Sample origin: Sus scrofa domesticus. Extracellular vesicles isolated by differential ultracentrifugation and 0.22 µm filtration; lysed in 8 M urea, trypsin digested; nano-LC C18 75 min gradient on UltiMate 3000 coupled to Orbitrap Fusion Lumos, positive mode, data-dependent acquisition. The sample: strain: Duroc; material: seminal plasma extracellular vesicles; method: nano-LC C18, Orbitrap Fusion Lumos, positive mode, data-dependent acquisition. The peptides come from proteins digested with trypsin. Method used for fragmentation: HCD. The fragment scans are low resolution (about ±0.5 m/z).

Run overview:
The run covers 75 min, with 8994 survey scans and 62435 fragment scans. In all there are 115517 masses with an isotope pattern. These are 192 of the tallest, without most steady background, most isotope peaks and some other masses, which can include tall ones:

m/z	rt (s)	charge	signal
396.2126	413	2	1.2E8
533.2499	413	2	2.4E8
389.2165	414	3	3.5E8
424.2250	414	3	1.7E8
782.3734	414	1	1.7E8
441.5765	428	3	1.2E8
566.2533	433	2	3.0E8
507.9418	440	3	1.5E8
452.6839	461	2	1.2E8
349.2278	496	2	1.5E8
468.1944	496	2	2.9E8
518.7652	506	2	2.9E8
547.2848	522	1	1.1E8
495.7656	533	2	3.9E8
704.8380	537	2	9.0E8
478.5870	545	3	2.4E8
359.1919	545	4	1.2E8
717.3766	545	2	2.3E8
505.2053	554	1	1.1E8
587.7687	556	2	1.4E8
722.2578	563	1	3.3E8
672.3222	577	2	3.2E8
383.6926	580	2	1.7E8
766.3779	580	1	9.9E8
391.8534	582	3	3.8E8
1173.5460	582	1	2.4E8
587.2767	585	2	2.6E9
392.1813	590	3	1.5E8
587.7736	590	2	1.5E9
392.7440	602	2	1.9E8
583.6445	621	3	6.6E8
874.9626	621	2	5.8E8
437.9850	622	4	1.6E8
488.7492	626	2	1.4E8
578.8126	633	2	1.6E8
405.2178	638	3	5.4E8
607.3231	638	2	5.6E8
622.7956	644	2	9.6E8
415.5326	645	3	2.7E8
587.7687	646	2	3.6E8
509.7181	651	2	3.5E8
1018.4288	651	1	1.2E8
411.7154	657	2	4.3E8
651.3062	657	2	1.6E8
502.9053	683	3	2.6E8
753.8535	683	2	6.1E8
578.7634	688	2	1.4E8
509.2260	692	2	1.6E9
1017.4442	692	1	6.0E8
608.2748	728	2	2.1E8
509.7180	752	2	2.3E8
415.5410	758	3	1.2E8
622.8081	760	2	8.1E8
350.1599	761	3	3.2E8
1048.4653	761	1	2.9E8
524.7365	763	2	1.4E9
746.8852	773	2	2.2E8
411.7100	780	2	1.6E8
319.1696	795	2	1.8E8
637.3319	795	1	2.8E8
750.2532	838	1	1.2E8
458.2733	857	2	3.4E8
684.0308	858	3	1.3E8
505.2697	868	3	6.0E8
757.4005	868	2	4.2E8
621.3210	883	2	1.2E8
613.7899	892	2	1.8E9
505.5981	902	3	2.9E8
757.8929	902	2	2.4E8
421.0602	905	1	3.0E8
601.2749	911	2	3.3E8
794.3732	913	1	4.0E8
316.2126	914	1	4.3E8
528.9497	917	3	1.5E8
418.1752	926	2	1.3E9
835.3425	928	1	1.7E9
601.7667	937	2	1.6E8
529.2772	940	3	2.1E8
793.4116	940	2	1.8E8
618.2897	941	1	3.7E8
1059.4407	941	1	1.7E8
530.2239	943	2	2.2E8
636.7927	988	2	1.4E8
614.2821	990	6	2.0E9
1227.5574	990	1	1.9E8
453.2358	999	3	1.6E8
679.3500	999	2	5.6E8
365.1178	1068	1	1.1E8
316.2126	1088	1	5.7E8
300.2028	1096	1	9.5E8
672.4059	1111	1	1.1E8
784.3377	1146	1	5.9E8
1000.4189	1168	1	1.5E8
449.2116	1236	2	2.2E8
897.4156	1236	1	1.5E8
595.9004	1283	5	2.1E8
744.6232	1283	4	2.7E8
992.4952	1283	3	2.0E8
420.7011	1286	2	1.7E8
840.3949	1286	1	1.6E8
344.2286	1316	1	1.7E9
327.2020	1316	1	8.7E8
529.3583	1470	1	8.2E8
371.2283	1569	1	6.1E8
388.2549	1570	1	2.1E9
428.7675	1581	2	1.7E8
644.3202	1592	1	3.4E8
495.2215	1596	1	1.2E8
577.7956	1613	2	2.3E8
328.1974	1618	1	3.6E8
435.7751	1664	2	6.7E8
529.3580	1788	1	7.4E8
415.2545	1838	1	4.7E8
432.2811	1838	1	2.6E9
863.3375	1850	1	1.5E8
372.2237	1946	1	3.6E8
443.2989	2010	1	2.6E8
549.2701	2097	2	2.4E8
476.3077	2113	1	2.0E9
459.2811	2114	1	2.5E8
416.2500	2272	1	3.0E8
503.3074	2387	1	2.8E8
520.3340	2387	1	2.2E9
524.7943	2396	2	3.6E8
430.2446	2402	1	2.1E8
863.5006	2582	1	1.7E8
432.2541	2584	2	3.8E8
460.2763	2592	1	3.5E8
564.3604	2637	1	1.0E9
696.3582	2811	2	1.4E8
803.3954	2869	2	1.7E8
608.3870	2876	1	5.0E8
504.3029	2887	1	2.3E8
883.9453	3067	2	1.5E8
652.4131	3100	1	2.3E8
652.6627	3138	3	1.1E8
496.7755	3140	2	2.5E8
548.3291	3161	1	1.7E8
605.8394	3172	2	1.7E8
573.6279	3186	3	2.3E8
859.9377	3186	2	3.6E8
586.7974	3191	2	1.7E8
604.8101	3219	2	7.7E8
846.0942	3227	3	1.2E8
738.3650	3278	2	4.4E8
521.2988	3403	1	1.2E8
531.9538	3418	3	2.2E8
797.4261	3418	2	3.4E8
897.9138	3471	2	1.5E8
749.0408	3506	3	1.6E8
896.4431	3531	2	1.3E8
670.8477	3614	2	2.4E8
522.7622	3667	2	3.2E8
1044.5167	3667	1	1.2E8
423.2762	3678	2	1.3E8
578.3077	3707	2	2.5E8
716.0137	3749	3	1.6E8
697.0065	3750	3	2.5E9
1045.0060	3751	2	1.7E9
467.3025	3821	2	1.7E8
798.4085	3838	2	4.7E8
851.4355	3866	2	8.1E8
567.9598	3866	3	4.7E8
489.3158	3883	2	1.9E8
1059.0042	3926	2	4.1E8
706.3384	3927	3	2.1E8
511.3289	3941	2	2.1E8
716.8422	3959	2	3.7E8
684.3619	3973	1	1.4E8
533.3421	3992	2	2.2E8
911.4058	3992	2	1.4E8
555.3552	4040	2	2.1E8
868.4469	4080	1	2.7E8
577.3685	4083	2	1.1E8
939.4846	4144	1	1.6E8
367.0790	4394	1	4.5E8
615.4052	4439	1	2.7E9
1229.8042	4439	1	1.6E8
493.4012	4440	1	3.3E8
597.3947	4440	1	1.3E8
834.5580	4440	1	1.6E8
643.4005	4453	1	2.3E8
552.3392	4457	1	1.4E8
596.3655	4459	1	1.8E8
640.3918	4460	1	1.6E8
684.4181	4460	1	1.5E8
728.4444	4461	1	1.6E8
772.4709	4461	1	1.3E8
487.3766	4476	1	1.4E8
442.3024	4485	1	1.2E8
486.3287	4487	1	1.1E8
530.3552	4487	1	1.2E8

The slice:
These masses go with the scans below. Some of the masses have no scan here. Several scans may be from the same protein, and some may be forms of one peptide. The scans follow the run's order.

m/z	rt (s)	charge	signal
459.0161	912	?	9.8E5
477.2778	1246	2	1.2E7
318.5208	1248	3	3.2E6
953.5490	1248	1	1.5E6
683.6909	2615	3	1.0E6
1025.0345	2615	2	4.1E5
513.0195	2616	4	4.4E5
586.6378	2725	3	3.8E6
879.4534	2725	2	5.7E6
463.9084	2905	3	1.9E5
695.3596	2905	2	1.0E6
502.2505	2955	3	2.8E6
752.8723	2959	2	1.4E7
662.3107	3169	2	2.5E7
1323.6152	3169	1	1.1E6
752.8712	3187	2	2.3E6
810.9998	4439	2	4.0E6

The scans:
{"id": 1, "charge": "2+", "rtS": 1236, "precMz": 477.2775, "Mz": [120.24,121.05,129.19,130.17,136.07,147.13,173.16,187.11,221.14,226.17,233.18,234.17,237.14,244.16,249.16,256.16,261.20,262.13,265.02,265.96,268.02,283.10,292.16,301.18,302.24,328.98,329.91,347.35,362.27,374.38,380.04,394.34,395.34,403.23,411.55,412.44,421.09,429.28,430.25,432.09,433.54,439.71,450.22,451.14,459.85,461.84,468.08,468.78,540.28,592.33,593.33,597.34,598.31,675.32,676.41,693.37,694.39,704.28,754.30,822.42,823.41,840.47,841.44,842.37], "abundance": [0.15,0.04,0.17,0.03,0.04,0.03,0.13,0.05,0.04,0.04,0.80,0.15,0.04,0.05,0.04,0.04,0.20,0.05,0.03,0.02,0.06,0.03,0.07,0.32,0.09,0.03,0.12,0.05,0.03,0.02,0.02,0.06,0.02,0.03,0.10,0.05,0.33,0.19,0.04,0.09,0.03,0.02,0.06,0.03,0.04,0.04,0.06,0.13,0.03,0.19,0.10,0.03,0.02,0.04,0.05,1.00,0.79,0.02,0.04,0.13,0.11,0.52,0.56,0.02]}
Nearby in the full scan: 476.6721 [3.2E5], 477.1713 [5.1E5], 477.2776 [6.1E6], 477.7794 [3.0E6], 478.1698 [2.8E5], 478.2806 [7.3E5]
Interpretation: IFTYKGPK - 0.99
From: Major seminal plasma glycoprotein PSP-I (P35495)
Annotation:
- 120.24: Imm-F
- 129.19: y1-H2O
- 136.07: Imm-Y
- 147.13: y1
- 226.17: y2-H2O
- 233.18: a2
- 244.16: y2
- 261.20: b2
- 301.18: y3
- 362.27: b3
- 421.09: y7^2
- 429.28: y4
- 430.25: y4 isotope
- 592.33: y5
- 675.32: y6-H2O
- 676.41: y6-NH3
- 693.37: y6
- 822.42: y7-H2O
- 840.47: y7

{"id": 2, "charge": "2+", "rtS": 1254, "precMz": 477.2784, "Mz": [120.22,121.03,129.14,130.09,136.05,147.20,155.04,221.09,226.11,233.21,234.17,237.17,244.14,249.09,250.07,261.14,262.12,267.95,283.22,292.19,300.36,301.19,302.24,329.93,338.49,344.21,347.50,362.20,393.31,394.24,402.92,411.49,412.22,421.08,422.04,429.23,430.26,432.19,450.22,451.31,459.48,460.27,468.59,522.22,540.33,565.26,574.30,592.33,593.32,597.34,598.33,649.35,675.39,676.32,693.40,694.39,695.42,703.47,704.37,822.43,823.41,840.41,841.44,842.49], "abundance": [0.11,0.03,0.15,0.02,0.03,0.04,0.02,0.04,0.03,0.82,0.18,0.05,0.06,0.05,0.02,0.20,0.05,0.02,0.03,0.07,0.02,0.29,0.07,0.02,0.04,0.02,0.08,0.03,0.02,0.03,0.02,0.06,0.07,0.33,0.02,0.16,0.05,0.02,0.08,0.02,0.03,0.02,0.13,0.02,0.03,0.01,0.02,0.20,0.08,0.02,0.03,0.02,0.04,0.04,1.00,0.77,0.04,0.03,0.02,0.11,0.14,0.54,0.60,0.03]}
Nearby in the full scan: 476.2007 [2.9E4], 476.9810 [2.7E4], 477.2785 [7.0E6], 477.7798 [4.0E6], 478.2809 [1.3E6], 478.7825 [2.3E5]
The same precursor as scan 1 and at about the same time. The peaks in common include scan 1's y1, y2, y3, y4, y5, y6, y7 and y7^2.
Interpretation: IFTYKGPK - 0.99
From: Major seminal plasma glycoprotein PSP-I (P35495)
Annotation:
- 120.22: Imm-F
- 129.14: y1-H2O
- 136.05: Imm-Y
- 147.20: y1
- 226.11: y2-H2O
- 233.21: a2
- 244.14: y2
- 261.14: b2
- 283.22: y3-H2O
- 301.19: y3
- 344.21: b3-H2O
- 362.20: b3
- 421.08: y7^2
- 429.23: y4
- 430.26: y4 isotope
- 592.33: y5
- 593.32: y5 isotope
- 675.39: y6-H2O
- 676.32: y6-NH3
- 693.40: y6
- 822.43: y7-H2O
- 823.41: y7-NH3
- 840.41: y7

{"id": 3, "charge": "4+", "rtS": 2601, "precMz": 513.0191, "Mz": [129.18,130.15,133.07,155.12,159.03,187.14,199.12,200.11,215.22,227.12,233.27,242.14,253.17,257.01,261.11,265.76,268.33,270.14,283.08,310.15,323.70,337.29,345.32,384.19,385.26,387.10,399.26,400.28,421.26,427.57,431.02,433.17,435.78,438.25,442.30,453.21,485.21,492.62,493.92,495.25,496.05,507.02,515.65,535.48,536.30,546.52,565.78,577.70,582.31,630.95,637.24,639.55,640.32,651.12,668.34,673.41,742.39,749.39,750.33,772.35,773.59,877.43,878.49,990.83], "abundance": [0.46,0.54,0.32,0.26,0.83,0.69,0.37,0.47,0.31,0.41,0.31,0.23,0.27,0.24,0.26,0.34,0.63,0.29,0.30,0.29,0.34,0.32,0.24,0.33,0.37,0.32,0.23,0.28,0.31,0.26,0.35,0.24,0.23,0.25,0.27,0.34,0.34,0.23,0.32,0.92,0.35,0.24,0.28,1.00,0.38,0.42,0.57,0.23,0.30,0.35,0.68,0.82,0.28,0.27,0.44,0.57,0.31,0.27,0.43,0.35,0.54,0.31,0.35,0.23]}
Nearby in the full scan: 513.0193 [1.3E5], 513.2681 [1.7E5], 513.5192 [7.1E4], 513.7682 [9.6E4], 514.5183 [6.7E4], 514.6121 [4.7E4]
Interpretation: GPKTEC[Carbamidomethyl]VWTLQVDPKYK - 0.99
From: Major seminal plasma glycoprotein PSP-I (P35495)
Annotation:
- 129.18: y1-H2O
- 155.12: b2
- 159.03: Imm-W
- 283.08: b3
- 310.15: y2
- 337.29: b6^2
- 384.19: b4
- 438.25: y3
- 535.48: y4
- 536.30: y4 isotope
- 546.52: y9^2
- 639.55: y10^2
- 651.12: b11^2
- 673.41: b6
- 749.39: y6
- 772.35: b7
- 877.43: y7
- 990.83: y8

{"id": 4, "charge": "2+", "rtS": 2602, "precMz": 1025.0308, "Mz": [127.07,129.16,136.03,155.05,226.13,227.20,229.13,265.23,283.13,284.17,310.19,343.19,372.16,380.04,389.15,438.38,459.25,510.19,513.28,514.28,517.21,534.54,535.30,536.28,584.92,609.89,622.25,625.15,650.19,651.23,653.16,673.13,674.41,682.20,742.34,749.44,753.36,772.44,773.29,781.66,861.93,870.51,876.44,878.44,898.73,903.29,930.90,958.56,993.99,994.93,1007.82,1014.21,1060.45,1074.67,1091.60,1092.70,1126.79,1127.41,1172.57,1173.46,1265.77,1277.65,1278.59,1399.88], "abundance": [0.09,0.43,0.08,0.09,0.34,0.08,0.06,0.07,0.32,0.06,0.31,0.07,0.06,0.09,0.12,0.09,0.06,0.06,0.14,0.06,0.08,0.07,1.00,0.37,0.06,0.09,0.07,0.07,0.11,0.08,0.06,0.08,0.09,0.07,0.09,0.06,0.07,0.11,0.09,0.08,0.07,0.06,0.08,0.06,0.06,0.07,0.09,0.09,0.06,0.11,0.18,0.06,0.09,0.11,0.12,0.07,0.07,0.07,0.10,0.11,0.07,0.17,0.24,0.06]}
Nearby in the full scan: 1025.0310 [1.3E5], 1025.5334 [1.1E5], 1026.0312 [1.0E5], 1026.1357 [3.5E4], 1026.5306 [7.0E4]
The same neutral mass as scan 3, at another charge and at about the same time. Recurring here: scan 3's b2, b3, b7, y2, y3, y4 and y6.
Interpretation: GPKTEC[Carbamidomethyl]VWTLQVDPKYK - 0.99
From: Major seminal plasma glycoprotein PSP-I (P35495)
Annotation:
- 127.07: a2
- 129.16: y1-H2O
- 136.03: Imm-Y
- 155.05: b2
- 265.23: b3-H2O
- 283.13: b3
- 310.19: y2
- 438.38: y3
- 513.28: b5
- 514.28: b5 isotope
- 517.21: y4-H2O
- 535.30: y4
- 536.28: y4 isotope
- 650.19: y5
- 749.44: y6
- 772.44: b7
- 870.51: b15^2
- 958.56: b8
- 1091.60: y9
- 1092.70: y9 isotope
- 1172.57: b10
- 1277.65: y10

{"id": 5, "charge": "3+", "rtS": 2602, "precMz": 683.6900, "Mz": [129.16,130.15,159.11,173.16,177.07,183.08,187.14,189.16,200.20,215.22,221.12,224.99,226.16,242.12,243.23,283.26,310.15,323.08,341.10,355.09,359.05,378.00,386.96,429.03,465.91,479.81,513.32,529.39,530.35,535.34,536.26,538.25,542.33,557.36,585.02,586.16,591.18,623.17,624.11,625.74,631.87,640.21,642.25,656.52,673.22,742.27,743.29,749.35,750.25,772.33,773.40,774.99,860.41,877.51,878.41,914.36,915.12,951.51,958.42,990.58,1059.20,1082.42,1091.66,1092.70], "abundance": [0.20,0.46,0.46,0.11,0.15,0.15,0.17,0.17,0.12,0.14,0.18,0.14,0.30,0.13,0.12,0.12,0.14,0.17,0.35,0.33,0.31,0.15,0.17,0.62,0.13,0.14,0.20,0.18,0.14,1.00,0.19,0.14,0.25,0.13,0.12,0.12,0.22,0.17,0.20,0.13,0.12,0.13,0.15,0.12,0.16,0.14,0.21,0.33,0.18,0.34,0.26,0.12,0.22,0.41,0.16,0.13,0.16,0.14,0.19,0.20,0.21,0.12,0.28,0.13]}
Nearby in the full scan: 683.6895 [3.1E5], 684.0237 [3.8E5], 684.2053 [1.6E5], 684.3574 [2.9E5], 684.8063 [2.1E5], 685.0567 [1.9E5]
Same neutral mass as scan 3, at another charge and at about the same time. Recurring here: scan 3's b3, b6, b7, y2, y4, y6, y7 and y8.
Interpretation: GPKTEC[Carbamidomethyl]VWTLQVDPKYK - 0.99
From: Major seminal plasma glycoprotein PSP-I (P35495)
Annotation:
- 129.16: y1-H2O
- 159.11: Imm-W
- 283.26: b3
- 310.15: y2
- 386.96: b7^2
- 479.81: b8^2
- 513.32: b5
- 535.34: y4
- 536.26: y4 isotope
- 673.22: b6
- 749.35: y6
- 750.25: y6 isotope
- 772.33: b7
- 860.41: y7-NH3
- 877.51: y7
- 878.41: y7 isotope
- 958.42: b8
- 990.58: y8
- 1091.66: y9
- 1092.70: y9 isotope

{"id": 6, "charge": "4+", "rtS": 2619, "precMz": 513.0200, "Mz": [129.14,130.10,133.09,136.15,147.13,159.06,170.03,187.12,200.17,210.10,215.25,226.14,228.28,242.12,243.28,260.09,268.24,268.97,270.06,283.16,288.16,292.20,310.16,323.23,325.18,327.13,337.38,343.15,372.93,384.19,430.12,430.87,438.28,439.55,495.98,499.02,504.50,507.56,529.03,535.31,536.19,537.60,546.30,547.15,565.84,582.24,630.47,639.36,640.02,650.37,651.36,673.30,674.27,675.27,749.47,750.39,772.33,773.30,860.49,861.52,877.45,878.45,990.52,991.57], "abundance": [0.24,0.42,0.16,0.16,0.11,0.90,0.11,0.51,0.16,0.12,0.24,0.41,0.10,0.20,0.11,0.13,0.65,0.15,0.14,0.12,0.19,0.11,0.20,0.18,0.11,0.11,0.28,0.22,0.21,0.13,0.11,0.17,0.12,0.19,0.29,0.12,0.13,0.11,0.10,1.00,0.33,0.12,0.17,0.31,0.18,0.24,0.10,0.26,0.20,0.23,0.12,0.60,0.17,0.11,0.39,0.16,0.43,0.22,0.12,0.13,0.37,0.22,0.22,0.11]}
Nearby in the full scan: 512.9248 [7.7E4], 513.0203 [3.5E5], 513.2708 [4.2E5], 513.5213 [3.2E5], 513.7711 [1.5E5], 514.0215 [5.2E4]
The same neutral mass as scan 5, in a different charge state and at about the same time. The peaks in common include that scan's b3, b6, b7, y2, y4, y6, y7 and y8.
Interpretation: GPKTEC[Carbamidomethyl]VWTLQVDPKYK - 0.99
From: Major seminal plasma glycoprotein PSP-I (P35495)
Annotation:
- 130.10: y1-NH3
- 136.15: Imm-Y
- 147.13: y1
- 159.06: Imm-W
- 268.24: y4^2
- 283.16: b3
- 310.16: y2
- 337.38: b6^2
- 384.19: b4
- 438.28: y3
- 495.98: y8^2
- 535.31: y4
- 536.19: y4 isotope
- 546.30: y9^2
- 639.36: y10^2
- 650.37: y5
- 651.36: y5 isotope
- 673.30: b6
- 674.27: b6 isotope
- 749.47: y6
- 750.39: y6 isotope
- 772.33: b7
- 773.30: b7 isotope
- 861.52: b15-H2O^2
- 877.45: y7
- 878.45: y7 isotope
- 990.52: y8
- 991.57: y8 isotope

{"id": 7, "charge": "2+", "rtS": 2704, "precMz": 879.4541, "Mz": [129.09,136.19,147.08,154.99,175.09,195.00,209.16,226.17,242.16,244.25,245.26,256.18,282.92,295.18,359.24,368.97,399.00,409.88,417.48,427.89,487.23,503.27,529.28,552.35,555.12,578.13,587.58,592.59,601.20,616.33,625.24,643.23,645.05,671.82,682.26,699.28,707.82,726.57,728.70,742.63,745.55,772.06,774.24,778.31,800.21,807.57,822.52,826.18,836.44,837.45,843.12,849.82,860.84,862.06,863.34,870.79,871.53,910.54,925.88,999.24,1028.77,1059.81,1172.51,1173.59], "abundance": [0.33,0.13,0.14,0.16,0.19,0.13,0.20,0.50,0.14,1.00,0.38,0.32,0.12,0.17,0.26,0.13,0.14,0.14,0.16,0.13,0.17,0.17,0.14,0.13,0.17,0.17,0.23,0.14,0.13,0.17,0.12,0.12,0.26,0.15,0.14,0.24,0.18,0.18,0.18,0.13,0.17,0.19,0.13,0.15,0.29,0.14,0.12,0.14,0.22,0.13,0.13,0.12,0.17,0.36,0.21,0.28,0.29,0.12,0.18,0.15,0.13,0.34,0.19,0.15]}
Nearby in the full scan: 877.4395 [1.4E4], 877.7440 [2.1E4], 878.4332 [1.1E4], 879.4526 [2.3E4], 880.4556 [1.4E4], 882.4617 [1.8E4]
Relative to scan 4, the neutral mass is about 291.15 Da lighter. Shared peaks include scan 4's b2 and b10. Moved by the same mass: scan 4's y3 to 147.08 (y1 here), y4 to 244.25 (y2 here), y5 to 359.24 (y3 here), y9 to 800.21 (y7 here).
Interpretation: GPKTEC[Carbamidomethyl]VWTLQVDPK - 0.99
From: Major seminal plasma glycoprotein PSP-I (P35495)
Annotation:
- 129.09: y1-H2O
- 147.08: y1
- 154.99: b2
- 226.17: y2-H2O
- 244.25: y2
- 359.24: y3
- 682.26: y6-NH3
- 699.28: y6
- 800.21: y7
- 1172.51: b10
- 1173.59: b10 isotope

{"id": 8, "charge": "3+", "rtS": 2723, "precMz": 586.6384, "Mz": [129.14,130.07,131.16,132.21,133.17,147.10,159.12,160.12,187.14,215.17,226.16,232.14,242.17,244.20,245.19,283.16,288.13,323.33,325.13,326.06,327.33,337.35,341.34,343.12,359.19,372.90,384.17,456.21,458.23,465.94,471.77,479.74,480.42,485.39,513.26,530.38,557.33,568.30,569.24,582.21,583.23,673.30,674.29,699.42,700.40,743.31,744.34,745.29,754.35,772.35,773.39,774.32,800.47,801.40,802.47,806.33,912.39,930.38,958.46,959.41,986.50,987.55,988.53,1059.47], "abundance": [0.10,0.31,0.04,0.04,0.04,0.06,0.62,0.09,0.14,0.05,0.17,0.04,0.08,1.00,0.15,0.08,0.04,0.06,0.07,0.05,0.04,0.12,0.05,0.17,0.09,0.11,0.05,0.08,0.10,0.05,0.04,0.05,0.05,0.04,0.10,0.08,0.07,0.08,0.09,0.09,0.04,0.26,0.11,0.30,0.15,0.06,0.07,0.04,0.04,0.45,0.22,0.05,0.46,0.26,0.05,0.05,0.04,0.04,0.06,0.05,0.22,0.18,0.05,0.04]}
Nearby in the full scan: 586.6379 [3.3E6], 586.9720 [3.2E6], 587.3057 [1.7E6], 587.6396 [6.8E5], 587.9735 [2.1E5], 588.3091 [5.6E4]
The same neutral mass as scan 7, at another charge and at about the same time. Shared peaks include scan 7's y1, y2, y3, y6 and y7.
Interpretation: GPKTEC[Carbamidomethyl]VWTLQVDPK - 0.99
From: Major seminal plasma glycoprotein PSP-I (P35495)
Annotation:
- 129.14: y1-H2O
- 130.07: y1-NH3
- 147.10: y1
- 159.12: Imm-W
- 226.16: y2-H2O
- 244.20: y2
- 283.16: b3
- 337.35: b6^2
- 359.19: y3
- 384.17: b4
- 458.23: y4
- 479.74: b8^2
- 513.26: b5
- 530.38: b9^2
- 568.30: y5-H2O
- 569.24: y5-NH3
- 673.30: b6
- 674.29: b6 isotope
- 699.42: y6
- 754.35: b7-H2O
- 772.35: b7
- 773.39: b7 isotope
- 800.47: y7
- 801.40: y7 isotope
- 806.33: b14^2
- 958.46: b8
- 986.50: y8
- 1059.47: b9

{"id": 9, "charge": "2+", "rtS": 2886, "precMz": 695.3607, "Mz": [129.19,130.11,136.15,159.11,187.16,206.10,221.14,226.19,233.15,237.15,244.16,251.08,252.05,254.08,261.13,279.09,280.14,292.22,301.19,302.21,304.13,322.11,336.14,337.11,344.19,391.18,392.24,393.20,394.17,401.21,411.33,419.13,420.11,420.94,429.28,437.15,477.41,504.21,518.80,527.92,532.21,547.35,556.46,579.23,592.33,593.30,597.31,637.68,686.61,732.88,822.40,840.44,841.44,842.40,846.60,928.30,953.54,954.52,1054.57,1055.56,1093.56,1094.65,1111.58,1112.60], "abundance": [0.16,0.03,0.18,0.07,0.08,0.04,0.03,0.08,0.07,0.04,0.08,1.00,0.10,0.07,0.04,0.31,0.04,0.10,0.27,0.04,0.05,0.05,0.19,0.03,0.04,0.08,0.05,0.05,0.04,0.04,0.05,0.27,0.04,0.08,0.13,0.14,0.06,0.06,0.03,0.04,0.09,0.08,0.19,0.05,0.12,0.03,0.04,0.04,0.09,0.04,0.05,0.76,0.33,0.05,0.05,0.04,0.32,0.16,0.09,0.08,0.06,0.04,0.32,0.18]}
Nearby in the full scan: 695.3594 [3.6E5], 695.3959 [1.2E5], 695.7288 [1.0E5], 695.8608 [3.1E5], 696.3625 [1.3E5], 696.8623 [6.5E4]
Compared with scan 2, the neutral mass is about 436.16 Da heavier. Recurring here: that scan's y2, y3, y4, y5 and y7.
Interpretation: DYGTIFTYKGPK - 0.99
From: Major seminal plasma glycoprotein PSP-I (P35495)
Annotation:
- 129.19: y1-H2O
- 136.15: Imm-Y
- 226.19: y2-H2O
- 244.16: y2
- 251.08: a2
- 261.13: b2-H2O
- 279.09: b2
- 301.19: y3
- 336.14: b3
- 411.33: y4-H2O
- 419.13: b4-H2O
- 429.28: y4
- 437.15: b4
- 477.41: y8^2
- 527.92: y9^2
- 532.21: b5-H2O
- 547.35: y10-H2O^2
- 556.46: y10^2
- 592.33: y5
- 593.30: y5 isotope
- 686.61: precursor-H2O^2
- 822.40: y7-H2O
- 840.44: y7
- 841.44: y7 isotope
- 953.54: y8
- 954.52: y8 isotope
- 1054.57: y9
- 1055.56: y9 isotope
- 1093.56: y10-H2O
- 1111.58: y10
- 1112.60: y10 isotope

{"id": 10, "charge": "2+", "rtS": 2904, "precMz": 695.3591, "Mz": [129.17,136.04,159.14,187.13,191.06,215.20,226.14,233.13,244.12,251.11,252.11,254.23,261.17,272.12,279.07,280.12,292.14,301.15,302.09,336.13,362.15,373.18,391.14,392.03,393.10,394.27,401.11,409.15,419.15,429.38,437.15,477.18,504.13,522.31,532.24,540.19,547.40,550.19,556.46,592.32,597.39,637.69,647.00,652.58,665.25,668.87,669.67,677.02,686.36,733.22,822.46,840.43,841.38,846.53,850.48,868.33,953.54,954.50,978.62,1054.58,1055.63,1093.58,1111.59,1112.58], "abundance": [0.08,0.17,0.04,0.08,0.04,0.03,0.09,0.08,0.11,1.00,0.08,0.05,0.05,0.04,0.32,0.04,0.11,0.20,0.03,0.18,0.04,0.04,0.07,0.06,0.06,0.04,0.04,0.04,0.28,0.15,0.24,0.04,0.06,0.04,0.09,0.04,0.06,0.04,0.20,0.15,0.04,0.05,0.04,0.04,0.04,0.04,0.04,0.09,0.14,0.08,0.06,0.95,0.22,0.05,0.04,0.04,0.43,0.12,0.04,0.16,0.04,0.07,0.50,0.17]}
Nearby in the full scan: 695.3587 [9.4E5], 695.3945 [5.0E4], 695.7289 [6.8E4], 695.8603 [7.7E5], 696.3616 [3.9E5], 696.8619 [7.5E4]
Same precursor as scan 9 and at about the same time. Shared peaks include that scan's y3, y4, y5, y7, y8, y9, y10 and y10^2.
Interpretation: DYGTIFTYKGPK - 0.99
From: Major seminal plasma glycoprotein PSP-I (P35495)
Annotation:
- 129.17: y1-H2O
- 136.04: Imm-Y
- 226.14: y2-H2O
- 244.12: y2
- 251.11: a2
- 261.17: b2-H2O
- 279.07: b2
- 301.15: y3
- 336.13: b3
- 409.15: a4
- 419.15: b4-H2O
- 429.38: y4
- 437.15: b4
- 522.31: a5
- 532.24: b5-H2O
- 550.19: b5
- 556.46: y10^2
- 592.32: y5
- 686.36: precursor-H2O^2
- 822.46: y7-H2O
- 840.43: y7
- 841.38: y7 isotope
- 953.54: y8
- 954.50: y8 isotope
- 1054.58: y9
- 1055.63: y9 isotope
- 1093.58: y10-H2O
- 1111.59: y10
- 1112.58: y10 isotope

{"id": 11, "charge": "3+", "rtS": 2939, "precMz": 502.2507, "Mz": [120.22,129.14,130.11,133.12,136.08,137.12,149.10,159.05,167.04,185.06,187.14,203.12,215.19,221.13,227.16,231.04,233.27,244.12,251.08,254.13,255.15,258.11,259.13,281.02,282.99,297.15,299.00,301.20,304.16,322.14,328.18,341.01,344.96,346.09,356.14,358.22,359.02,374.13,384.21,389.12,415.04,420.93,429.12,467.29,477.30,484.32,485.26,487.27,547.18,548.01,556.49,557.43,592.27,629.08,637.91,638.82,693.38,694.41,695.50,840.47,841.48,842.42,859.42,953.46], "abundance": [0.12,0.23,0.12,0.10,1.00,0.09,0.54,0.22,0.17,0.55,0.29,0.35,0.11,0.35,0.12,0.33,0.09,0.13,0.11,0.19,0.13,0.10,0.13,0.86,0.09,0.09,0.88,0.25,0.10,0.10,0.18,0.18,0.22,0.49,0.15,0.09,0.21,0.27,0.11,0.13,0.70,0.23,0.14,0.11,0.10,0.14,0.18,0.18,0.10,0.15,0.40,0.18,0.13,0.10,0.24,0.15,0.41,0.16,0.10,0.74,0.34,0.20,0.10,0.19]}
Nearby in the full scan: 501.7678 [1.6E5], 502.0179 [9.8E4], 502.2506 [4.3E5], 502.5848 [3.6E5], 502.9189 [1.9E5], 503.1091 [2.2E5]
Relative to scan 9, this peptide measures about 115.02 Da heavier. Shared peaks include scan 9's y2, y3, y4, y5, y7, y8, y8^2 and y10^2.
Interpretation: DDYGTIFTYKGPK - 0.99
From: Major seminal plasma glycoprotein PSP-I (P35495)
Annotation:
- 136.08: Imm-Y
- 203.12: a2
- 215.19: y4^2
- 227.16: y2-NH3
- 231.04: b2
- 244.12: y2
- 281.02: y7^3
- 301.20: y3
- 420.93: y7^2
- 429.12: y4
- 477.30: y8^2
- 556.49: y10^2
- 592.27: y5
- 637.91: y11^2
- 693.38: y6
- 694.41: y6 isotope
- 840.47: y7
- 841.48: y7 isotope
- 953.46: y8

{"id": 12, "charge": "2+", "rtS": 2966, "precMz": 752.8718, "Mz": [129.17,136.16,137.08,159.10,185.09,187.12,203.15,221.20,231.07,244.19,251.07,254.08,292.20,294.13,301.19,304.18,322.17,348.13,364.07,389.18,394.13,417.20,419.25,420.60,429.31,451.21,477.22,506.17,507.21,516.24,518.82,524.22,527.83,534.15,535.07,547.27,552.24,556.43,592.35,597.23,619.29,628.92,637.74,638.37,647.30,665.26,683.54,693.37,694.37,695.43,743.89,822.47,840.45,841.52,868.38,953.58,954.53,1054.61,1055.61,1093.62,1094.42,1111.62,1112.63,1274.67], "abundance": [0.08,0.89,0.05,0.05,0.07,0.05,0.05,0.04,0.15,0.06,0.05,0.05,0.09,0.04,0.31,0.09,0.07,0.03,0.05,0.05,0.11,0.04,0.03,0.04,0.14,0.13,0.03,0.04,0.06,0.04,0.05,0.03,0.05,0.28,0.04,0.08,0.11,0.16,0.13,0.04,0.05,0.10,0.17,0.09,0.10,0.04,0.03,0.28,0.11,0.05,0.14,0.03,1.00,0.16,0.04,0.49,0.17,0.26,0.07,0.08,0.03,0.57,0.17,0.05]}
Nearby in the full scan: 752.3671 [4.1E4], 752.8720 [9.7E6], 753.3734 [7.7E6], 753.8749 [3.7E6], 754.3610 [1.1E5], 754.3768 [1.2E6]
Same neutral mass as scan 11, in a different charge state and at about the same time. Shared peaks include that scan's y4, y5, y6, y7, y8, y8^2, y10^2 and y11^2.
Interpretation: DDYGTIFTYKGPK - 0.99
From: Major seminal plasma glycoprotein PSP-I (P35495)
Annotation:
- 129.17: y1-H2O
- 136.16: Imm-Y
- 203.15: a2
- 231.07: b2
- 244.19: y2
- 301.19: y3
- 394.13: b3
- 429.31: y4
- 451.21: b4
- 477.22: y8^2
- 518.82: y9-H2O^2
- 524.22: a5
- 527.83: y9^2
- 534.15: b5-H2O
- 535.07: b5-H2O isotope
- 547.27: y10-H2O^2
- 552.24: b5
- 556.43: y10^2
- 592.35: y5
- 628.92: y11-H2O^2
- 637.74: y11^2
- 647.30: b6-H2O
- 665.26: b6
- 693.37: y6
- 694.37: y6 isotope
- 743.89: precursor-H2O^2
- 822.47: y7-H2O
- 840.45: y7
- 841.52: y7 isotope
- 953.58: y8
- 954.53: y8 isotope
- 1054.61: y9
- 1055.61: y9 isotope
- 1093.62: y10-H2O
- 1111.62: y10
- 1112.63: y10 isotope
- 1274.67: y11

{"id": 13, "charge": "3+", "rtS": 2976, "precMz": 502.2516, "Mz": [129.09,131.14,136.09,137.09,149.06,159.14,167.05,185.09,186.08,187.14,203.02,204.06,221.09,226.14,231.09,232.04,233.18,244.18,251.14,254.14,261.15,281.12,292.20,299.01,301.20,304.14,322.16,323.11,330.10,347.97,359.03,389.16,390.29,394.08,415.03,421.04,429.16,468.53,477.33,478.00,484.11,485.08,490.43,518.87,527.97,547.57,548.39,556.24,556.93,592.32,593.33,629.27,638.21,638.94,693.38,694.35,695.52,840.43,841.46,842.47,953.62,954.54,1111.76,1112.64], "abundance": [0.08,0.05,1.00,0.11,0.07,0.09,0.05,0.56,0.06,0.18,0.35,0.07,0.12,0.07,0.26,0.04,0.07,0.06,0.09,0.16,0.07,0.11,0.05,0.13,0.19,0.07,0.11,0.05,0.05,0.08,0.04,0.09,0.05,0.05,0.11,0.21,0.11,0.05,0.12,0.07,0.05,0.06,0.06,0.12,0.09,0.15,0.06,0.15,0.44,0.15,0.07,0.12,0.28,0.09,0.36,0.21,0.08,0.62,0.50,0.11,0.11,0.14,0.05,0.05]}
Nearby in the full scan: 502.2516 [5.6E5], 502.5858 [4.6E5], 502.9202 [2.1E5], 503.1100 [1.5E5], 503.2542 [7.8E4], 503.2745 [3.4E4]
The same precursor as scan 11. The peaks in common include that scan's y6, y7, y7^2, y7^3, y8, y8^2, y10^2 and y11^2.
Interpretation: DDYGTIFTYKGPK - 0.99
From: Major seminal plasma glycoprotein PSP-I (P35495)
Annotation:
- 129.09: y1-H2O
- 136.09: Imm-Y
- 203.02: a2
- 231.09: b2
- 244.18: y2
- 281.12: y7^3
- 301.20: y3
- 394.08: b3
- 421.04: y7^2
- 429.16: y4
- 477.33: y8^2
- 518.87: y9-H2O^2
- 527.97: y9^2
- 556.24: y10^2
- 592.32: y5
- 593.33: y5 isotope
- 638.21: y11^2
- 693.38: y6
- 694.35: y6 isotope
- 840.43: y7
- 953.62: y8

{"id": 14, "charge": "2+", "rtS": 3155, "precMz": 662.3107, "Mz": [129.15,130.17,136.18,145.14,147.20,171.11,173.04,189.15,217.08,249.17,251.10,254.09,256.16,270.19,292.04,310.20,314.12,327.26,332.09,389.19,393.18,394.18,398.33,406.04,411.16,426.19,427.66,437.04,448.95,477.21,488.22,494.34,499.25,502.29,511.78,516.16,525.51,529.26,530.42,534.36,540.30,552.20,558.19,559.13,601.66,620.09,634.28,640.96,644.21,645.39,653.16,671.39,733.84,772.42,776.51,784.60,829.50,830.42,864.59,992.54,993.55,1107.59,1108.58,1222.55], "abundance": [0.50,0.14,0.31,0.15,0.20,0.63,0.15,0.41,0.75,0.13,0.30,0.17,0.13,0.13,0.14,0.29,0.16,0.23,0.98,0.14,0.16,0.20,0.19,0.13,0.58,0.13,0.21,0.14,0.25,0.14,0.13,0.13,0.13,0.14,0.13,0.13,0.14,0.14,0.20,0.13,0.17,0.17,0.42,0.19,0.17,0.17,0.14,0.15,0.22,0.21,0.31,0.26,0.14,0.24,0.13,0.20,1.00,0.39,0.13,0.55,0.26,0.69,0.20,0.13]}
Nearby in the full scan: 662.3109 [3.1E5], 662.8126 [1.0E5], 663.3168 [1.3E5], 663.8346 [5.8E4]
Interpretation: TDDYGTIFTYK - 0.99
From: Major seminal plasma glycoprotein PSP-I (P35495)
Annotation:
- 129.15: y1-H2O
- 136.18: Imm-Y
- 147.20: y1
- 189.15: a2
- 217.08: b2
- 310.20: y2
- 314.12: b3-H2O
- 332.09: b3
- 393.18: y3-H2O
- 394.18: y3-NH3
- 411.16: y3
- 477.21: b4-H2O
- 540.30: y4-H2O
- 552.20: b5
- 558.19: y4
- 559.13: y4 isotope
- 671.39: y5
- 772.42: y6
- 829.50: y7
- 830.42: y7 isotope
- 992.54: y8
- 993.55: y8 isotope
- 1107.59: y9
- 1108.58: y9 isotope
- 1222.55: y10

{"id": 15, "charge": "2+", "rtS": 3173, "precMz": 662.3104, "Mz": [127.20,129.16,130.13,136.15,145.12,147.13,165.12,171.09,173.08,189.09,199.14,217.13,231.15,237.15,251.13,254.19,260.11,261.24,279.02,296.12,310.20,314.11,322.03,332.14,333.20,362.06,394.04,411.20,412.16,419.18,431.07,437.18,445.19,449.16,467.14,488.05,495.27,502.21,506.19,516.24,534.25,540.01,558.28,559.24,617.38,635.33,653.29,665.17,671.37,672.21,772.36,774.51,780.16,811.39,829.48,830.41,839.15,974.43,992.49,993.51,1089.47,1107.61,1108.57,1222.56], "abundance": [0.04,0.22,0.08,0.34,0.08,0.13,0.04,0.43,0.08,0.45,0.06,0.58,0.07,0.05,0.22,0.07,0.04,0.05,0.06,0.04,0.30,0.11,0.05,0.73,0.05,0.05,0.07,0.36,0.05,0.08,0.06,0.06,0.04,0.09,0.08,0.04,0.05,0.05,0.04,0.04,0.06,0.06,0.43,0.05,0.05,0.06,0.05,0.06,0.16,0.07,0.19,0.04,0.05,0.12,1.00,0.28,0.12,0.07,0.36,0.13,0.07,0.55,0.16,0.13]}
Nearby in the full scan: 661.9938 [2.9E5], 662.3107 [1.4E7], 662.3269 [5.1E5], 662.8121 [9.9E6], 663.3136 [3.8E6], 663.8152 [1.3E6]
Same precursor as scan 14 and at about the same time. The peaks in common include that scan's y3, y4, y5, y6, y7, y8, y9 and y10.
Interpretation: TDDYGTIFTYK - 0.99
From: Major seminal plasma glycoprotein PSP-I (P35495)
Annotation:
- 129.16: y1-H2O
- 136.15: Imm-Y
- 147.13: y1
- 189.09: a2
- 199.14: b2-H2O
- 217.13: b2
- 310.20: y2
- 314.11: b3-H2O
- 332.14: b3
- 411.20: y3
- 412.16: y3 isotope
- 467.14: a4
- 495.27: b4
- 534.25: b5-H2O
- 558.28: y4
- 559.24: y4 isotope
- 635.33: b6-H2O
- 671.37: y5
- 672.21: y5 isotope
- 772.36: y6
- 811.39: y7-H2O
- 829.48: y7
- 830.41: y7 isotope
- 974.43: y8-H2O
- 992.49: y8
- 993.51: y8 isotope
- 1089.47: y9-H2O
- 1107.61: y9
- 1108.57: y9 isotope
- 1222.56: y10

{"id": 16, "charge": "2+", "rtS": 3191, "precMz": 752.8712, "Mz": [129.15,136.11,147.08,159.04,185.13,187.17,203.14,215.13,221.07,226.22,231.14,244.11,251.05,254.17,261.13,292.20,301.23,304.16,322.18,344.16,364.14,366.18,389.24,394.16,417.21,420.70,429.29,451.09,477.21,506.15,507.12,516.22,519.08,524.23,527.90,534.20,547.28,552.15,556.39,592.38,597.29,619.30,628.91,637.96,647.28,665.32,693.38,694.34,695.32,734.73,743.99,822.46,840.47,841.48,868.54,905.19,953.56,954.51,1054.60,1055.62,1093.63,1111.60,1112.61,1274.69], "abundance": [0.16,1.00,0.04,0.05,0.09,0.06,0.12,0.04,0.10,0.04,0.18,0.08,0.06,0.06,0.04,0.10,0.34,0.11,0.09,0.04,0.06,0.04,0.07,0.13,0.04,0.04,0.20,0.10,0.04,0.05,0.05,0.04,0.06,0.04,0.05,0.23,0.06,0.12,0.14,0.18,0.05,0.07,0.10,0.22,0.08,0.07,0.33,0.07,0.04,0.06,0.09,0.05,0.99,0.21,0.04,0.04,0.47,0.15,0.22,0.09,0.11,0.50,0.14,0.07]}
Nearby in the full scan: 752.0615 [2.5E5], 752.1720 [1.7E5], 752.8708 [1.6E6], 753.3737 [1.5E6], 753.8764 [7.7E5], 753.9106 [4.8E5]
The same precursor as scan 12, but 4 min later. Shared peaks include scan 12's y8, y8^2, y9, y9^2, y10, y10^2, y11 and y11^2.
Interpretation: DDYGTIFTYKGPK - 0.99
From: Major seminal plasma glycoprotein PSP-I (P35495)
Annotation:
- 129.15: y1-H2O
- 136.11: Imm-Y
- 147.08: y1
- 203.14: a2
- 226.22: y2-H2O
- 231.14: b2
- 244.11: y2
- 301.23: y3
- 366.18: a3
- 394.16: b3
- 420.70: y7^2
- 429.29: y4
- 451.09: b4
- 477.21: y8^2
- 524.23: a5
- 527.90: y9^2
- 534.20: b5-H2O
- 547.28: y10-H2O^2
- 552.15: b5
- 556.39: y10^2
- 592.38: y5
- 628.91: y11-H2O^2
- 637.96: y11^2
- 647.28: b6-H2O
- 665.32: b6
- 693.38: y6
- 694.34: y6 isotope
- 743.99: precursor-H2O^2
- 822.46: y7-H2O
- 840.47: y7
- 841.48: y7 isotope
- 953.56: y8
- 954.51: y8 isotope
- 1054.60: y9
- 1055.62: y9 isotope
- 1093.63: y10-H2O
- 1111.60: y10
- 1112.61: y10 isotope
- 1274.69: y11

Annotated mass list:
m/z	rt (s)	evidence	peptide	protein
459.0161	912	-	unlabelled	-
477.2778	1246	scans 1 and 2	IFTYKGPK	Major seminal plasma glycoprotein PSP-I (P35495)
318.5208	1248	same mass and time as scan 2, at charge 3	IFTYKGPK	Major seminal plasma glycoprotein PSP-I (P35495)
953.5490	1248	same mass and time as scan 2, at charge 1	IFTYKGPK	Major seminal plasma glycoprotein PSP-I (P35495)
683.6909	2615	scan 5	GPKTEC[Carbamidomethyl]VWTLQVDPKYK	Major seminal plasma glycoprotein PSP-I (P35495)
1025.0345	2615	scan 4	GPKTEC[Carbamidomethyl]VWTLQVDPKYK	Major seminal plasma glycoprotein PSP-I (P35495)
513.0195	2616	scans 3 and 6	GPKTEC[Carbamidomethyl]VWTLQVDPKYK	Major seminal plasma glycoprotein PSP-I (P35495)
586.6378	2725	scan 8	GPKTEC[Carbamidomethyl]VWTLQVDPK	Major seminal plasma glycoprotein PSP-I (P35495)
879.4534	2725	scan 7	GPKTEC[Carbamidomethyl]VWTLQVDPK	Major seminal plasma glycoprotein PSP-I (P35495)
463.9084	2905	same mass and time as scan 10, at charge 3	DYGTIFTYKGPK	Major seminal plasma glycoprotein PSP-I (P35495)
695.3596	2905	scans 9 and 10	DYGTIFTYKGPK	Major seminal plasma glycoprotein PSP-I (P35495)
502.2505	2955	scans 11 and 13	DDYGTIFTYKGPK	Major seminal plasma glycoprotein PSP-I (P35495)
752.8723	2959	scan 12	DDYGTIFTYKGPK	Major seminal plasma glycoprotein PSP-I (P35495)
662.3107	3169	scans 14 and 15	TDDYGTIFTYK	Major seminal plasma glycoprotein PSP-I (P35495)
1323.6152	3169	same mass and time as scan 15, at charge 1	TDDYGTIFTYK	Major seminal plasma glycoprotein PSP-I (P35495)
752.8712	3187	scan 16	DDYGTIFTYKGPK	Major seminal plasma glycoprotein PSP-I (P35495)
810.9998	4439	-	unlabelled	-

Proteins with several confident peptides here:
- Scans 1, 2, 3, 4, 5, 6, 7, 8, 9, 10, 11, 12, 13, 14, 15 and 16: 6 peptides of Major seminal plasma glycoprotein PSP-I (P35495). These scans cover residues 35-62 of its 133 residues.